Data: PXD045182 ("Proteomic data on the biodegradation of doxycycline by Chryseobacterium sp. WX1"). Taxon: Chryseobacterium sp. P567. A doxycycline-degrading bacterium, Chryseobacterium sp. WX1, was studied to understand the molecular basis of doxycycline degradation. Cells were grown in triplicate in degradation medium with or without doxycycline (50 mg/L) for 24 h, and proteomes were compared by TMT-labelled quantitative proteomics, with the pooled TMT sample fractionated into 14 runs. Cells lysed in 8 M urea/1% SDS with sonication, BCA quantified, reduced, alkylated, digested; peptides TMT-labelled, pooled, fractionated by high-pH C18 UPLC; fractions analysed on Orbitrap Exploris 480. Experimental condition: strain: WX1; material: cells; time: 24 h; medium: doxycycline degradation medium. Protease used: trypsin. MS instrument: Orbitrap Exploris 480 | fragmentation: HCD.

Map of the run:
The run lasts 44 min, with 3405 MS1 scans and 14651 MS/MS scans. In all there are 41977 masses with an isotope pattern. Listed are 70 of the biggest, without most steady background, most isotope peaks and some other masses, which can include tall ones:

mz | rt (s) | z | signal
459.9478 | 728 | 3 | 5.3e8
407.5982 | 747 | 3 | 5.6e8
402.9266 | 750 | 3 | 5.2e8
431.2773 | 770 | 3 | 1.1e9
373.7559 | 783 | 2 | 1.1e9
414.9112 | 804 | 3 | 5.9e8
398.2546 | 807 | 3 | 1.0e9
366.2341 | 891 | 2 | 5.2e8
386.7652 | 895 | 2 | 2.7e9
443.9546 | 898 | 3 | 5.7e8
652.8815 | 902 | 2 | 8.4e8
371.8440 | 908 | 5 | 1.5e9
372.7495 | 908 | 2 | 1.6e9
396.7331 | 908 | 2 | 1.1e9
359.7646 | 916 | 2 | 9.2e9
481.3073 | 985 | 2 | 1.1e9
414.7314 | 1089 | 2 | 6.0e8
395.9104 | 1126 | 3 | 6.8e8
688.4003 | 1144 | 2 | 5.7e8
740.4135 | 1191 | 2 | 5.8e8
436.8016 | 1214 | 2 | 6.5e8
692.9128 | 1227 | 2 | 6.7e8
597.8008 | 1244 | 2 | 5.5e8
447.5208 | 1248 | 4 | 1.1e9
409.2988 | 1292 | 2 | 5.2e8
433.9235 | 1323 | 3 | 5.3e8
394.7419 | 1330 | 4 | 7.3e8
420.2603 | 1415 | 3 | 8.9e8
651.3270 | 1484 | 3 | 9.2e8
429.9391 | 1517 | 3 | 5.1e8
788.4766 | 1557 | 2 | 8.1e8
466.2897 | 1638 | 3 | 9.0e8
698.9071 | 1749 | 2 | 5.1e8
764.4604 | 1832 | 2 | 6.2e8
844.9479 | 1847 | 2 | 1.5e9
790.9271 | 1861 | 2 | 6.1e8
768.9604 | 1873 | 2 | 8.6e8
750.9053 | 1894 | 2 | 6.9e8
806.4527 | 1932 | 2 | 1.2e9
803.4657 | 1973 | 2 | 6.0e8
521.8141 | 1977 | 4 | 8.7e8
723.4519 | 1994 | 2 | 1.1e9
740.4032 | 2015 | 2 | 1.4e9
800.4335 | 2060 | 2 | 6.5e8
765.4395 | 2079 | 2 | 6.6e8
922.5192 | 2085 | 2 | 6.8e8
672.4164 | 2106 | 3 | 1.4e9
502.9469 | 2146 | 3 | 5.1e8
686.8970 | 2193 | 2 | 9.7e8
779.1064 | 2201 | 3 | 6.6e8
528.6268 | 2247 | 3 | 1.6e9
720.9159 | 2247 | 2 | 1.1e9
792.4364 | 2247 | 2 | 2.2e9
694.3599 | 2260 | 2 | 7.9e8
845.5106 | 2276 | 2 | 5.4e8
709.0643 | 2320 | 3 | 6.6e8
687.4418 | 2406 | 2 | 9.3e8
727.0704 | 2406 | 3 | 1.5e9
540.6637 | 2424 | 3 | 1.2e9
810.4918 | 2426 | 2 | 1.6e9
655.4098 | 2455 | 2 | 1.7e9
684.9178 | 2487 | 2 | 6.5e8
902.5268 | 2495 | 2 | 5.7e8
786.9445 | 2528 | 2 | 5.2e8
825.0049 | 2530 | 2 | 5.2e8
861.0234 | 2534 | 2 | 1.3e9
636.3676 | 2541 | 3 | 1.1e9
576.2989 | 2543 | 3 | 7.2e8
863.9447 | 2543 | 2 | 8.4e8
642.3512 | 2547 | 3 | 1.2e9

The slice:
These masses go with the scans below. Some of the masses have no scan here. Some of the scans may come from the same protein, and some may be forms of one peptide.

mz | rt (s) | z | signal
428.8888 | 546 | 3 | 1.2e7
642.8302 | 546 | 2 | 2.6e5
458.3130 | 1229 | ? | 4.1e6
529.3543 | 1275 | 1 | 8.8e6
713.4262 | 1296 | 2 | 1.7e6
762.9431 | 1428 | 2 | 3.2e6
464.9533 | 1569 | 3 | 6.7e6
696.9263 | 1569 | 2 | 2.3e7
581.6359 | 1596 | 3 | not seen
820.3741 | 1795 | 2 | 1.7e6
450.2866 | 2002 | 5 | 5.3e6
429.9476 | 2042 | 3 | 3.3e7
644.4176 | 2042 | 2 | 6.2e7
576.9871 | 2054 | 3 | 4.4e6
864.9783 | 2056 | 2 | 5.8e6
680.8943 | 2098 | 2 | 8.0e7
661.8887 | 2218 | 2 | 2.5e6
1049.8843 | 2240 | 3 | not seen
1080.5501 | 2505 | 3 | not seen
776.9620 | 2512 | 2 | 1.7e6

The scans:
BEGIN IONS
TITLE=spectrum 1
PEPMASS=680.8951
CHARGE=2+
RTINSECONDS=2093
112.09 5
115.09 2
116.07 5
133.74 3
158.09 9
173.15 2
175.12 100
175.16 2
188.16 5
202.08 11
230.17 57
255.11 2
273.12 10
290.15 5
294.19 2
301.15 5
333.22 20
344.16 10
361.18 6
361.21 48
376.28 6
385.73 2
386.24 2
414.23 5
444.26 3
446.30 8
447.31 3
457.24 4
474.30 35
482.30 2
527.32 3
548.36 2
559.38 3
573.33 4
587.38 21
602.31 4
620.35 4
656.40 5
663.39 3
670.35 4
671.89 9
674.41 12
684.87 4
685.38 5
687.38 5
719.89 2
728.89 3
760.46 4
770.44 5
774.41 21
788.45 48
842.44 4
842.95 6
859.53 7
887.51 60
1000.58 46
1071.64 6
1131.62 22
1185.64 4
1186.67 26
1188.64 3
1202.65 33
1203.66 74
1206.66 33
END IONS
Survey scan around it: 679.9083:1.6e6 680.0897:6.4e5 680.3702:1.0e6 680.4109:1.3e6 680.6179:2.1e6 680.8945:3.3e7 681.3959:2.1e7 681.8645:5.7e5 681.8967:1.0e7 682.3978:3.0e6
Proposed sequence: [+229.1629]-MIISNVIADR
ID confidence: high, 99%
Also possible: n/a
Protein: arginine deiminase (AOB46_15270, A0A0N0ZUU9, Chryseobacterium indologenes)
Fragment annotation: y1+ at 175.12, y2+ at 290.15, y3+ at 361.18, y5+ at 573.33, y6+ at 687.38, y7+ at 774.41, y9+ at 1000.58, b1+ at 361.21, b2+ at 474.30, b3+ at 587.38, b4+ at 674.41, b5+ at 788.45, b8+ at 1071.64, b9+ at 1186.67, y1-NH3+ at 158.09, y2-NH3+ at 273.12, y3-NH3+ at 344.16, y4-NH3+ at 457.24, y6-NH3+ at 670.35, b4-H2O+ at 656.40, b5-H2O+ at 770.44, a1+ at 333.22, a2+ at 446.30, a3+ at 559.38, a5+ at 760.46, p-H2O++ at 671.89, int. SNV at 301.15, int. ISNV at 414.23, immonium R-NH3 at 112.09, cleaved tag at 230.17

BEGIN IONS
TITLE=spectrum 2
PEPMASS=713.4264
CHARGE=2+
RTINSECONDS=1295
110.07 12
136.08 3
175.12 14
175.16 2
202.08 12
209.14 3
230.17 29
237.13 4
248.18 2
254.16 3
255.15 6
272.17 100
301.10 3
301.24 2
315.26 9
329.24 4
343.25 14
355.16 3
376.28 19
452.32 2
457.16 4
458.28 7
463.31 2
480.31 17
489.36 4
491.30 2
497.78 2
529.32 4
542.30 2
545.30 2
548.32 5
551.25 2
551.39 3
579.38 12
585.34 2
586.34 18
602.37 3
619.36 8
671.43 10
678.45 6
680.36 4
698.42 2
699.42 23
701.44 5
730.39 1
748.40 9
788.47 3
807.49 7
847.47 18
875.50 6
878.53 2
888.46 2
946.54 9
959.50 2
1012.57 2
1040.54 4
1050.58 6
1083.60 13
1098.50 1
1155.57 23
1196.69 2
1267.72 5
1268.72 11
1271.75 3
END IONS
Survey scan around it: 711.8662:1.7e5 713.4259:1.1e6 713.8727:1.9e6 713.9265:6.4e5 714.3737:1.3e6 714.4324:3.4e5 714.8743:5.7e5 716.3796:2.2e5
Proposed sequence: [+229.1629]-IHVVEAGDK[+229.1629]
ID confidence: high, 99%
Also possible: n/a
Protein: Uncharacterized protein (EU348_05815, A0A411DK34, Chryseobacterium indologenes)
Fragment annotation: y1+ at 376.28, y2+ at 491.30, y3+ at 548.32, y4+ at 619.36, y5+ at 748.40, y6+ at 847.47, y7+ at 946.54, y8+ at 1083.60, y8++ at 542.30, b1+ at 343.25, b2+ at 480.31, b3+ at 579.38, b4+ at 678.45, b5+ at 807.49, b6+ at 878.53, b8+ at 1050.58, y5-H2O+ at 730.39, a1+ at 315.26, a2+ at 452.32, a3+ at 551.39, immonium H at 110.07, cleaved tag at 230.17

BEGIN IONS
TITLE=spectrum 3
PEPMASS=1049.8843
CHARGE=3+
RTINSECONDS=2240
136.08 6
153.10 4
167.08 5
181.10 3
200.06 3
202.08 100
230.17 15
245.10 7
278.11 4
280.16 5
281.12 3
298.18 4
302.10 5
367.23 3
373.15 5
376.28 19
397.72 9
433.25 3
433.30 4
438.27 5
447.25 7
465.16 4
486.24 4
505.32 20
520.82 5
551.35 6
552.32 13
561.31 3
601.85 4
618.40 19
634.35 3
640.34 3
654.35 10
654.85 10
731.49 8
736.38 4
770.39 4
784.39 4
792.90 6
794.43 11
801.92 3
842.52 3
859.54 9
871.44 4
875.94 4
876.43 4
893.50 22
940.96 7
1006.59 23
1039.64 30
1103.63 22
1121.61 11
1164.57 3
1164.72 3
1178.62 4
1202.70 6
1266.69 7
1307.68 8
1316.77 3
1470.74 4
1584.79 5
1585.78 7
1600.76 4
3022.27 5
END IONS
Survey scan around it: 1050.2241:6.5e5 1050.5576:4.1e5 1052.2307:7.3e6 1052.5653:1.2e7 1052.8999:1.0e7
Proposed sequence: [+229.1629]-HALNEVLN[+0.9840]GEYNPSLYPM[+15.9949]QLIEK[+229.1629]
ID confidence: fairly high, 90%
Also possible: [+229.1629]-HALNEVLN[+0.9840]GEYNPSLYP[+15.9949]MQLIEK[+229.1629] (very low, 10%)
Protein: 6-phosphogluconolactonase (pgl, A0A411DHE2, Chryseobacterium indologenes)
Fragment annotation for the first candidate: y1+ at 376.28, y2+ at 505.32, y3+ at 618.40, y4+ at 731.49, y5+ at 859.54, y7+ at 1103.63, y7++ at 552.32, y8+ at 1266.69, b1+ at 367.23, b2+ at 438.27, b3+ at 551.35, b5+ at 794.43, b5++ at 397.72, b6+ at 893.50, b6++ at 447.25, b7+ at 1006.59, b8+ at 1121.61, b8++ at 561.31, b10+ at 1307.68, b10++ at 654.35, b11+ at 1470.74, b12+ at 1584.79, b12++ at 792.90, y5-NH3+ at 842.52, y7-CH4SO+ at 1039.64, y8-CH4SO+ at 1202.70, b12-NH3++ at 784.39, b14-H2O++ at 875.94, b14-NH3++ at 876.43, int. PM[+15.9949] at 245.10, int. YN at 278.11, int. PSL-H2O at 280.16, int. PSL at 298.18, int. N[+0.9840]GE at 302.10, int. PM[+15.9949]Q at 373.15, int. N[+0.9840]GEY at 465.16, int. PM[+15.9949]QL at 486.24, immonium Y at 136.08, cleaved tag at 230.17, b10++ 13C at 654.85, b12+ 13C at 1585.78

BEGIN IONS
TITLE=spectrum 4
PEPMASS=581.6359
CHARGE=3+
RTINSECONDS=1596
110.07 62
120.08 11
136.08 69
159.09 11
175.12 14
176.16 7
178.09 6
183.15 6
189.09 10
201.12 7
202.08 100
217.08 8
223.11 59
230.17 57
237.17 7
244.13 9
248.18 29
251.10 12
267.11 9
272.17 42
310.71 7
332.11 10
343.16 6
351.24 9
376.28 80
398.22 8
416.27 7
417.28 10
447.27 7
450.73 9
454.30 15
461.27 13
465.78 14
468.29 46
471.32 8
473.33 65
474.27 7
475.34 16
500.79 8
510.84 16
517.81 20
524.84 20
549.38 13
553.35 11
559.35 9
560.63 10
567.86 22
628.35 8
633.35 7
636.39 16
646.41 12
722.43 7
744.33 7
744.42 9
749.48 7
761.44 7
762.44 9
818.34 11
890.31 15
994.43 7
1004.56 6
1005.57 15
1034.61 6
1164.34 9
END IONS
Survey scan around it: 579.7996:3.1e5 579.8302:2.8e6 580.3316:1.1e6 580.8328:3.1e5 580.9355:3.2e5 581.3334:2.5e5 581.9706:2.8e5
Proposed sequence: SYYSIEHNIYPK[+229.1629]
ID confidence: high, 99%
Also possible: n/a
Protein: arginine deiminase (AOB46_15270, A0A0N0ZUU9, Chryseobacterium indologenes)
Fragment annotation: y1+ at 376.28, y2+ at 473.33, y2++ at 237.17, y3+ at 636.39, y4+ at 749.48, y6++ at 500.79, b2+ at 251.10, b8+ at 994.43, a2+ at 223.11, immonium H at 110.07, immonium Y at 136.08, cleaved tag at 230.17

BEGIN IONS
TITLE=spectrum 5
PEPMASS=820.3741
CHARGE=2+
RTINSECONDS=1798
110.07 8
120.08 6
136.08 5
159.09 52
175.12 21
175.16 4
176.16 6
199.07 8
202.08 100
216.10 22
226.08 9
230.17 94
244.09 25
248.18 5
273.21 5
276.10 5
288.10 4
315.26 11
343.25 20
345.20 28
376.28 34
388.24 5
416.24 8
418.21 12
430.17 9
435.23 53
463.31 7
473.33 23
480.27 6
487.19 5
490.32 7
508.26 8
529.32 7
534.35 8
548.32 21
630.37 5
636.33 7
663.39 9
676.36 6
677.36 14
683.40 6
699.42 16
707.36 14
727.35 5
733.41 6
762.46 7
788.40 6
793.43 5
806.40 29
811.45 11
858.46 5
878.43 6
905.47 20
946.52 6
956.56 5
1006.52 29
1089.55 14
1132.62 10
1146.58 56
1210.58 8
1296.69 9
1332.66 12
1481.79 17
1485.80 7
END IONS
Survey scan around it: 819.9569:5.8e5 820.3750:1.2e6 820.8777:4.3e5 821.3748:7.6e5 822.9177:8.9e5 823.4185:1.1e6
Proposed sequence: NEWGM[+15.9949]TVEEIPYR
ID confidence: high, 99%
Also possible: n/a
Protein: arginine deiminase (AOB46_15270, A0A0N0ZUU9, Chryseobacterium indologenes)
Fragment annotation: y1+ at 175.12, y3+ at 435.23, y4+ at 548.32, y5+ at 677.36, y6+ at 806.40, y7+ at 905.47, y8+ at 1006.52, y10+ at 1210.58, b2+ at 244.09, b3+ at 430.17, b4+ at 487.19, y3-NH3+ at 418.21, y9-CH4SO+ at 1089.55, y10-CH4SO+ at 1146.58, y11-CH4SO+ at 1332.66, b2-H2O+ at 226.08, a2+ at 216.10, immonium Y at 136.08, immonium W at 159.09

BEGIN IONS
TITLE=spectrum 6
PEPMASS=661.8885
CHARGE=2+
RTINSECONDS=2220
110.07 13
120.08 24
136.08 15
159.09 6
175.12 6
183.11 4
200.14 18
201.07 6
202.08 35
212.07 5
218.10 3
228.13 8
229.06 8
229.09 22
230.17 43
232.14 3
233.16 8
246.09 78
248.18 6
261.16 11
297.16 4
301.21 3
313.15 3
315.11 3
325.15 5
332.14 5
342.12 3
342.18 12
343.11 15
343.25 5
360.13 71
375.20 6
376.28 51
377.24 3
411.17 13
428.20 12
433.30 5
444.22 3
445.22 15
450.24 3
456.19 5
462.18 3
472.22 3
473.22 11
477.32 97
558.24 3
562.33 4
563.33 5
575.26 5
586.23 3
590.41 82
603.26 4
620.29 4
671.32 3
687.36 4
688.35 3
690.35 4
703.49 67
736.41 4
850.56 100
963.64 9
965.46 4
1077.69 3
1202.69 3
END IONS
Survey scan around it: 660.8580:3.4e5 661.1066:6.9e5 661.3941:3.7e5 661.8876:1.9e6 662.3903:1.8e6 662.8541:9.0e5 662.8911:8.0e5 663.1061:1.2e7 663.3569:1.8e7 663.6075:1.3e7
Proposed sequence: MNNIFLITK[+229.1629]
ID confidence: high, 99%
Also possible: n/a
Protein: ABC transporter permease (EG352_10210, A0AAD0YTQ0, Chryseobacterium indologenes)
Fragment annotation: y1+ at 376.28, y2+ at 477.32, y3+ at 590.41, y4+ at 703.49, y5+ at 850.56, y6+ at 963.64, y7+ at 1077.69, b2+ at 246.09, b3+ at 360.13, b4+ at 473.22, b5+ at 620.29, b2-NH3+ at 229.06, b3-H2O+ at 342.12, b3-NH3+ at 343.11, b4-NH3+ at 456.19, b5-NH3+ at 603.26, a2+ at 218.10, a3+ at 332.14, a4+ at 445.22, int. NI-CO at 200.14, int. NI at 228.13, int. NN at 229.09, int. IF-CO at 233.16, int. IF at 261.16, int. NNI at 342.18, int. NIF at 375.20, immonium F at 120.08, cleaved tag at 230.17

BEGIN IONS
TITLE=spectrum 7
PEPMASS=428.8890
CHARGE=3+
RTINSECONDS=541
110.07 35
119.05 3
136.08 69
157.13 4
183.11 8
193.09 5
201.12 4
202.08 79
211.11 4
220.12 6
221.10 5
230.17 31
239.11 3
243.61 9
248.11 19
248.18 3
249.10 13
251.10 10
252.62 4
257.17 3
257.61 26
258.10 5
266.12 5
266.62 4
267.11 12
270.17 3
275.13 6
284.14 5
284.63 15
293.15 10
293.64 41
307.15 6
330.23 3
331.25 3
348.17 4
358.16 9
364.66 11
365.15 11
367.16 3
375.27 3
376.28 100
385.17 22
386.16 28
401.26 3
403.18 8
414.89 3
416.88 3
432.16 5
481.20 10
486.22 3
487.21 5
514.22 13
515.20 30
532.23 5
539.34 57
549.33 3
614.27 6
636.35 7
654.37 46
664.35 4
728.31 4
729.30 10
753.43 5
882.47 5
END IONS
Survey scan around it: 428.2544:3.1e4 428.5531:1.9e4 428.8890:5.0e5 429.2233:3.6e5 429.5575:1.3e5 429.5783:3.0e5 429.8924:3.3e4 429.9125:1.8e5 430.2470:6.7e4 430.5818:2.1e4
Proposed sequence: QHHEVDYK[+229.1629]
ID confidence: high, 99%
Also possible: n/a
Protein: Uncharacterized protein (EG352_15865, A0AAD0YXI4, Chryseobacterium indologenes)
Fragment annotation: y1+ at 376.28, y2+ at 539.34, y2++ at 270.17, y3+ at 654.37, y4+ at 753.43, y5+ at 882.47, b2+ at 266.12, b3+ at 403.18, b4+ at 532.23, b4++ at 266.62, y3-H2O+ at 636.35, b2-H2O+ at 248.11, b2-NH3+ at 249.10, b3-H2O+ at 385.17, b3-NH3+ at 386.16, b3-H2O++ at 193.09, b4-H2O+ at 514.22, b4-NH3+ at 515.20, b4-H2O++ at 257.61, b4-NH3++ at 258.10, b5-NH3+ at 614.27, b5-H2O++ at 307.15, b6-H2O+ at 728.31, b6-NH3+ at 729.30, b6-H2O++ at 364.66, b6-NH3++ at 365.15, int. HE-CO at 239.11, int. HE at 267.11, int. HH at 275.13, int. HEVD at 481.20, immonium H at 110.07, immonium Y at 136.08, cleaved tag at 230.17

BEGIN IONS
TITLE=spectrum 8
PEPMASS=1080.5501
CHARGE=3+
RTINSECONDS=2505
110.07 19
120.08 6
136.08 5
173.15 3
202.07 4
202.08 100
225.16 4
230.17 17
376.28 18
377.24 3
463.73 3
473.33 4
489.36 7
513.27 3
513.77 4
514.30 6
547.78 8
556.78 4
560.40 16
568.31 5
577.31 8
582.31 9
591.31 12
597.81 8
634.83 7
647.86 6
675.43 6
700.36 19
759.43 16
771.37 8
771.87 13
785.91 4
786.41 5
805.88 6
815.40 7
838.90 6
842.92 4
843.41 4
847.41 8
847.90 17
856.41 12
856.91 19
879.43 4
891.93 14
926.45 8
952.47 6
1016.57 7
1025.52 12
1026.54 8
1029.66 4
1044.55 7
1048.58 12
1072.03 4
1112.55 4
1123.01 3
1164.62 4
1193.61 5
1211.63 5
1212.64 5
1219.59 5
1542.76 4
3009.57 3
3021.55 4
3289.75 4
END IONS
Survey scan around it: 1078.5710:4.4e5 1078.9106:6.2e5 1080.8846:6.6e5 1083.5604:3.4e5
Proposed sequence: [+229.1629]-GDIMIPTSHIFEGTADNYPFEN[+0.9840]ALK[+229.1629]
ID confidence: fairly high, 90%
Also possible: n/a
Protein: a variant or close relative of Uncharacterized protein (EG352_15865, A0AAD0YXI4, Chryseobacterium indologenes)
Fragment annotation: y1+ at 376.28, y2+ at 489.36, y3+ at 560.40, y4+ at 675.43, y7+ at 1048.58, y8+ at 1211.63, b5+ at 759.43, b8+ at 1044.55, b9++ at 591.31, b10++ at 647.86, b12++ at 785.91, y8-NH3++ at 597.81, b8-H2O+ at 1026.54, b9-H2O++ at 582.31, immonium H at 110.07, immonium F at 120.08, immonium Y at 136.08, cleaved tag at 230.17, y8+ 13C at 1212.64

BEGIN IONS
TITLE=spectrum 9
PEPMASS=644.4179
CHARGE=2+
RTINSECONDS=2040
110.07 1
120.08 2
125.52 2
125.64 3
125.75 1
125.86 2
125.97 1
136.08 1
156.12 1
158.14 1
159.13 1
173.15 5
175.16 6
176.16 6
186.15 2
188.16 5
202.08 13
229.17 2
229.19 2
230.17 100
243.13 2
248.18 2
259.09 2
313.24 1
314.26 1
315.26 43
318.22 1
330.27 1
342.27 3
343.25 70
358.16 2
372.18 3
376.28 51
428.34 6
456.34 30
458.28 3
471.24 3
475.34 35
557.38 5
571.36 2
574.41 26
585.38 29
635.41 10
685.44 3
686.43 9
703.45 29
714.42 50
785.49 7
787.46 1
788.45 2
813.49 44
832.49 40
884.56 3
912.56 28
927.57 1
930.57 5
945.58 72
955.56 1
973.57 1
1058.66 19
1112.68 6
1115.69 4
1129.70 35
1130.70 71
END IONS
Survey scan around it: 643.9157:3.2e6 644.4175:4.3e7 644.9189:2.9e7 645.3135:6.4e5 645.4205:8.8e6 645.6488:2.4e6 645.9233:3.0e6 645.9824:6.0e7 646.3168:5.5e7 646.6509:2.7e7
Proposed sequence: [+229.1629]-IIEEVVK[+229.1629]
ID confidence: high, 99%
Also possible: n/a
Protein: Uncharacterized protein (EG352_15865, A0AAD0YXI4, Chryseobacterium indologenes)
Fragment annotation: y1+ at 376.28, y2+ at 475.34, y3+ at 574.41, y4+ at 703.45, y5+ at 832.49, y6+ at 945.58, b1+ at 343.25, b2+ at 456.34, b3+ at 585.38, b4+ at 714.42, b5+ at 813.49, b6+ at 912.56, y4-H2O+ at 685.44, y4-NH3+ at 686.43, y6-H2O+ at 927.57, a1+ at 315.26, a2+ at 428.34, a3+ at 557.38, a5+ at 785.49, a6+ at 884.56, p-H2O++ at 635.41, int. IE at 243.13, int. EE at 259.09, int. EEV at 358.16, int. IEE at 372.18, int. IEEV at 471.24, cleaved tag at 230.17

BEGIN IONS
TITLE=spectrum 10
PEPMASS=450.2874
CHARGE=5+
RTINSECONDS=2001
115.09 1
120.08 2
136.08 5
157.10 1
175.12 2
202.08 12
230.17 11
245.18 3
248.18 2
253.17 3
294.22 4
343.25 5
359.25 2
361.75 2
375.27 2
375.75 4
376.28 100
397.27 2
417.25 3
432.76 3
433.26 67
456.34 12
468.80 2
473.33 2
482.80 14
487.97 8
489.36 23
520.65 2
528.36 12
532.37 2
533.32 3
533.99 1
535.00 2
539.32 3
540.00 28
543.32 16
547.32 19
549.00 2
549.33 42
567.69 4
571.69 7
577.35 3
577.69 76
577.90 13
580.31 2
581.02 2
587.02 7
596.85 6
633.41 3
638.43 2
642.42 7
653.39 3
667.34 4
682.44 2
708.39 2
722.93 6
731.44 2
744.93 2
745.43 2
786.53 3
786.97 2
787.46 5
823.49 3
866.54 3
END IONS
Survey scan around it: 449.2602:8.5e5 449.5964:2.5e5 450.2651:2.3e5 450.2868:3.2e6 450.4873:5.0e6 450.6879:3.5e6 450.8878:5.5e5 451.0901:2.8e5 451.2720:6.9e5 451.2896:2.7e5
Proposed sequence: [+229.1629]-K[+229.1629]YDVEVLRPSIIK[+229.1629]
ID confidence: high, 99%
Also possible: n/a
Protein: arginine deiminase (AOB46_15270, A0A0N0ZUU9, Chryseobacterium indologenes)
Fragment annotation: y1+ at 376.28, y2+ at 489.36, y2++ at 245.18, y5+ at 786.53, y7++ at 528.36, y8++ at 577.90, y9++ at 642.42, b1++ at 294.22, b2++ at 375.75, b3++ at 433.26, b4++ at 482.80, b5++ at 547.32, b6++ at 596.85, b7++ at 653.39, b8+++ at 487.97, b10++ at 823.49, b10+++ at 549.33, b11+++ at 587.02, y1-NH3+ at 359.25, y9-H2O++ at 633.41, b8-NH3++ at 722.93, immonium Y at 136.08, cleaved tag at 230.17

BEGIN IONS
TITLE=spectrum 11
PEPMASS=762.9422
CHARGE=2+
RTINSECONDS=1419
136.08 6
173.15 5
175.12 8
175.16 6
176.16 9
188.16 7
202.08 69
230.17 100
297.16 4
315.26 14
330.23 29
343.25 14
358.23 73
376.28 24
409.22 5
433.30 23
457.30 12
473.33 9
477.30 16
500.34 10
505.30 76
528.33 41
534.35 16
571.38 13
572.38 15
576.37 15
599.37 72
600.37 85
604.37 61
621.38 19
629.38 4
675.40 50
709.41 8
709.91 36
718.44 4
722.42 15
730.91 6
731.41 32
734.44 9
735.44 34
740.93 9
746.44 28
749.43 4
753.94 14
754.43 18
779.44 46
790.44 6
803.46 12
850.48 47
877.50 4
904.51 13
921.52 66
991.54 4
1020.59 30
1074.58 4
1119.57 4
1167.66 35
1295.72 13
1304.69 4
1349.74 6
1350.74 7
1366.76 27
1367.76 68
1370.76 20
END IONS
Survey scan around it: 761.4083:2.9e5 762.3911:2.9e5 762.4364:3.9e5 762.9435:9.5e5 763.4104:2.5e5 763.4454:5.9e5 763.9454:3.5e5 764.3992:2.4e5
Proposed sequence: [+229.1629]-QFVAAGTSTGK[+229.1629]
ID confidence: high, 99%
Also possible: n/a
Protein: Uncharacterized protein (EU348_05815, A0A411DK34, Chryseobacterium indologenes)
Fragment annotation: y1+ at 376.28, y2+ at 433.30, y3+ at 534.35, y4+ at 621.38, y5+ at 722.42, y6+ at 779.44, y7+ at 850.48, y8+ at 921.52, y9+ at 1020.59, y10+ at 1167.66, b1+ at 358.23, b2+ at 505.30, b3+ at 604.37, b4+ at 675.40, b5+ at 746.44, b6+ at 803.46, b7+ at 904.51, b8+ at 991.54, b9-H2O+ at 1074.58, a1+ at 330.23, a2+ at 477.30, a3+ at 576.37, a5+ at 718.44, p-H2O++ at 753.94, p-NH3++ at 754.43, cleaved tag at 230.17

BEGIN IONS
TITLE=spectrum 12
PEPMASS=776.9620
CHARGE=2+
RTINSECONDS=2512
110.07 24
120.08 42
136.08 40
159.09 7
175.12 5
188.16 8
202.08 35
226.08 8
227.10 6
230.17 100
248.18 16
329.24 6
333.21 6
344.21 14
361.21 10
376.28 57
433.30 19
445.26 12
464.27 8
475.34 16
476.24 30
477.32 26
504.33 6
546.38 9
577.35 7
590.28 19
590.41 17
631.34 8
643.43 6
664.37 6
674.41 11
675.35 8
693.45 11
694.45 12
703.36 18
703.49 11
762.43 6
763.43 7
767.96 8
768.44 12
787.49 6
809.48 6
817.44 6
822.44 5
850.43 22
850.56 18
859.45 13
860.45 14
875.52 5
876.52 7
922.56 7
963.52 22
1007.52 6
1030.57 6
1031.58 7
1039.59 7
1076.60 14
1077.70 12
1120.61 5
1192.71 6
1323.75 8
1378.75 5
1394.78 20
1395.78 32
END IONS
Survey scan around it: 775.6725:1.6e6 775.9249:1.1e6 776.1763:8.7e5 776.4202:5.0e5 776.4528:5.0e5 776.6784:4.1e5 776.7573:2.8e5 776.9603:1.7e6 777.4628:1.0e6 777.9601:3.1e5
Compared with scan 6, the neutral mass is about 230.15 Da heavier. Shared peaks include scan 6's y1+, y2+, y3+, y4+ and y5+. Moved by the same mass: that scan's b2+ to 476.24, b3+ to 590.28, b4+ to 703.36, b5+ to 850.43.
Proposed sequence: [+229.1629]-MN[+0.9840]NIFLITK[+229.1629]
ID confidence: high, 99%
Also possible: n/a
Protein: ABC transporter permease (EG352_10210, A0AAD0YTQ0, Chryseobacterium indologenes)
Fragment annotation: y1+ at 376.28, y2+ at 477.32, y3+ at 590.41, y4+ at 703.49, y5+ at 850.56, y8+ at 1192.71, b1+ at 361.21, b2+ at 476.24, b3+ at 590.28, b4+ at 703.36, b5+ at 850.43, b6+ at 963.52, b7+ at 1076.60, a1+ at 333.21, a5+ at 822.44, p-H2O++ at 767.96, p-NH3++ at 768.44, immonium F at 120.08, cleaved tag at 230.17

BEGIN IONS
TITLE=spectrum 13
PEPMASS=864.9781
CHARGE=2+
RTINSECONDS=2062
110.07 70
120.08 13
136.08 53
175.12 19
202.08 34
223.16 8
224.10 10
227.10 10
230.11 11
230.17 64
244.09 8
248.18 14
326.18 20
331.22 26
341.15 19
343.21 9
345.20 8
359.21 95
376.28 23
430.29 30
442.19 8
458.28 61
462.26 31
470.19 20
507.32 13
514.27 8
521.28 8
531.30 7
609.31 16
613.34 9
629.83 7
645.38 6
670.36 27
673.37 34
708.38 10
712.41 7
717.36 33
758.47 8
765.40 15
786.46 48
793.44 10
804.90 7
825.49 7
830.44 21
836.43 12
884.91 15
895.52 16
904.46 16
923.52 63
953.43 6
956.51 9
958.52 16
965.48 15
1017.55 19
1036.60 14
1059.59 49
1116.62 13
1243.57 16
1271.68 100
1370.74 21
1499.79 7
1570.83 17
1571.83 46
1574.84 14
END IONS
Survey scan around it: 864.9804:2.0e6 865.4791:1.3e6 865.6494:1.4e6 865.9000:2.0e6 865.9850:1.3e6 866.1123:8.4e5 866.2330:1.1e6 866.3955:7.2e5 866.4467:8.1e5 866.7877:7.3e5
Proposed sequence: [+229.1629]-EVPDYALVVGNPAR
ID confidence: high, 99%
Also possible: n/a
Protein: N-acetyltransferase (EU348_05085, A0A411DJQ1, Chryseobacterium indologenes)
Fragment annotation: y1+ at 175.12, y3+ at 343.21, y5+ at 514.27, y6+ at 613.34, y7+ at 712.41, y8+ at 825.49, y10+ at 1059.59, y12+ at 1271.68, y13+ at 1370.74, b1+ at 359.21, b2+ at 458.28, b4+ at 670.36, b6+ at 904.46, b7+ at 1017.55, b8+ at 1116.62, y3-NH3+ at 326.18, a1+ at 331.22, a2+ at 430.29, immonium Y at 136.08, cleaved tag at 230.17

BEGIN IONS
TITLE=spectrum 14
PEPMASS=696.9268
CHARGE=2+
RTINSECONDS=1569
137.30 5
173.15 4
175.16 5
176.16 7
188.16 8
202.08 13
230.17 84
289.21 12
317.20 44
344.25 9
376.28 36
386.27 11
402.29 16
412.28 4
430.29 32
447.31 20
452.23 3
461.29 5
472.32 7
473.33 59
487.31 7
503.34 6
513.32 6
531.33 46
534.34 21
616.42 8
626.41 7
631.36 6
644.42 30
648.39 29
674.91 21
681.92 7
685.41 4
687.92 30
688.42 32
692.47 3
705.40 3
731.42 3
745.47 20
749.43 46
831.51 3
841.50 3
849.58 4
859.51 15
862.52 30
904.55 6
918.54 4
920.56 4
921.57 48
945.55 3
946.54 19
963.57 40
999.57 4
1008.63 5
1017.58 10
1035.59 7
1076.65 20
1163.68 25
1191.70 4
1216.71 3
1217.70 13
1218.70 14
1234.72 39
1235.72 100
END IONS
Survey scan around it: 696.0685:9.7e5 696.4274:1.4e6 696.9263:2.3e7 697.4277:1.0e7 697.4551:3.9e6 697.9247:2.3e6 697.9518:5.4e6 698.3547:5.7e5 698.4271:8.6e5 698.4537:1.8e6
Proposed sequence: [+229.1629]-SLTLTNSAK[+229.1629]
ID confidence: high, 99%
Also possible: n/a
Protein: Uncharacterized protein (EU348_05815, A0A411DK34, Chryseobacterium indologenes)
Fragment annotation: y1+ at 376.28, y2+ at 447.31, y3+ at 534.34, y4+ at 648.39, y5+ at 749.43, y6+ at 862.52, y7+ at 963.57, y8+ at 1076.65, b1+ at 317.20, b2+ at 430.29, b3+ at 531.33, b4+ at 644.42, b5+ at 745.47, b6+ at 859.51, b7+ at 946.54, b8+ at 1017.58, y4-NH3+ at 631.36, y5-H2O+ at 731.42, y7-H2O+ at 945.55, b2-H2O+ at 412.28, b3-H2O+ at 513.32, b4-H2O+ at 626.41, b6-H2O+ at 841.50, b8-H2O+ at 999.57, a1+ at 289.21, a2+ at 402.29, a3+ at 503.34, a4+ at 616.42, a6+ at 831.51, a7+ at 918.54, p-H2O++ at 687.92, p-NH3++ at 688.42, cleaved tag at 230.17

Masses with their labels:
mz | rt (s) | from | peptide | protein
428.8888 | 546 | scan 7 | QHHEVDYK[+229.1629] | Uncharacterized protein (A0AAD0YXI4)
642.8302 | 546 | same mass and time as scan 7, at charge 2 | QHHEVDYK[+229.1629] | Uncharacterized protein (A0AAD0YXI4)
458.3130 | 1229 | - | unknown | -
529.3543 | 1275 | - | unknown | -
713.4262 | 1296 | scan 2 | [+229.1629]-IHVVEAGDK[+229.1629] | Uncharacterized protein (A0A411DK34)
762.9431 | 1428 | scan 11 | [+229.1629]-QFVAAGTSTGK[+229.1629] | Uncharacterized protein (A0A411DK34)
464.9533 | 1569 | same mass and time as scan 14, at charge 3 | [+229.1629]-SLTLTNSAK[+229.1629] | Uncharacterized protein (A0A411DK34)
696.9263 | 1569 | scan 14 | [+229.1629]-SLTLTNSAK[+229.1629] | Uncharacterized protein (A0A411DK34)
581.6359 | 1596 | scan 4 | SYYSIEHNIYPK[+229.1629] | arginine deiminase (A0A0N0ZUU9)
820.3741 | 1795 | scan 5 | NEWGM[+15.9949]TVEEIPYR | arginine deiminase (A0A0N0ZUU9)
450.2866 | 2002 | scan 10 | [+229.1629]-K[+229.1629]YDVEVLRPSIIK[+229.1629] | arginine deiminase (A0A0N0ZUU9)
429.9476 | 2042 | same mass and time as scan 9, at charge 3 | [+229.1629]-IIEEVVK[+229.1629] | Uncharacterized protein (A0AAD0YXI4)
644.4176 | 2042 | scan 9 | [+229.1629]-IIEEVVK[+229.1629] | Uncharacterized protein (A0AAD0YXI4)
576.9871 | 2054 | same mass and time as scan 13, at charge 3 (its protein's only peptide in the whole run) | [+229.1629]-EVPDYALVVGNPAR | N-acetyltransferase (A0A411DJQ1) (rests on one peptide)
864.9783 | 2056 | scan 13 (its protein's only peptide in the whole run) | [+229.1629]-EVPDYALVVGNPAR | N-acetyltransferase (A0A411DJQ1) (rests on one peptide)
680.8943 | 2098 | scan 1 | [+229.1629]-MIISNVIADR | arginine deiminase (A0A0N0ZUU9)
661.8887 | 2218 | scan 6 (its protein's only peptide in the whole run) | MNNIFLITK[+229.1629] | ABC transporter permease (A0AAD0YTQ0) (rests on one peptide)
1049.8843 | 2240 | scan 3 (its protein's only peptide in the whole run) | [+229.1629]-HALNEVLN[+0.9840]GEYNPSLYPM[+15.9949]QLIEK[+229.1629] (site uncertain) | pgl (rests on one peptide)
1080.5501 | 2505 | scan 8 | [+229.1629]-GDIMIPTSHIFEGTADNYPFEN[+0.9840]ALK[+229.1629] | a variant or close relative of Uncharacterized protein (A0AAD0YXI4)
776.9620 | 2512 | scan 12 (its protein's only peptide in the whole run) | [+229.1629]-MN[+0.9840]NIFLITK[+229.1629] | ABC transporter permease (A0AAD0YTQ0) (rests on one peptide)

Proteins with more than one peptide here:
- Scans 1, 4, 5 and 10: 4 peptides of arginine deiminase (AOB46_15270, A0A0N0ZUU9, Chryseobacterium indologenes). These scans cover residues 37-48, 65-77, 95-104 and 273-285 of its 304 residues.
- Scans 2, 11 and 14: 3 peptides of Uncharacterized protein (EU348_05815, A0A411DK34, Chryseobacterium indologenes). These scans cover residues 213-221, 371-381 and 383-391 of its 473 residues.
- Scans 7, 8 and 9: 3 peptides of Uncharacterized protein (EG352_15865, A0AAD0YXI4, Chryseobacterium indologenes) or of its close relatives.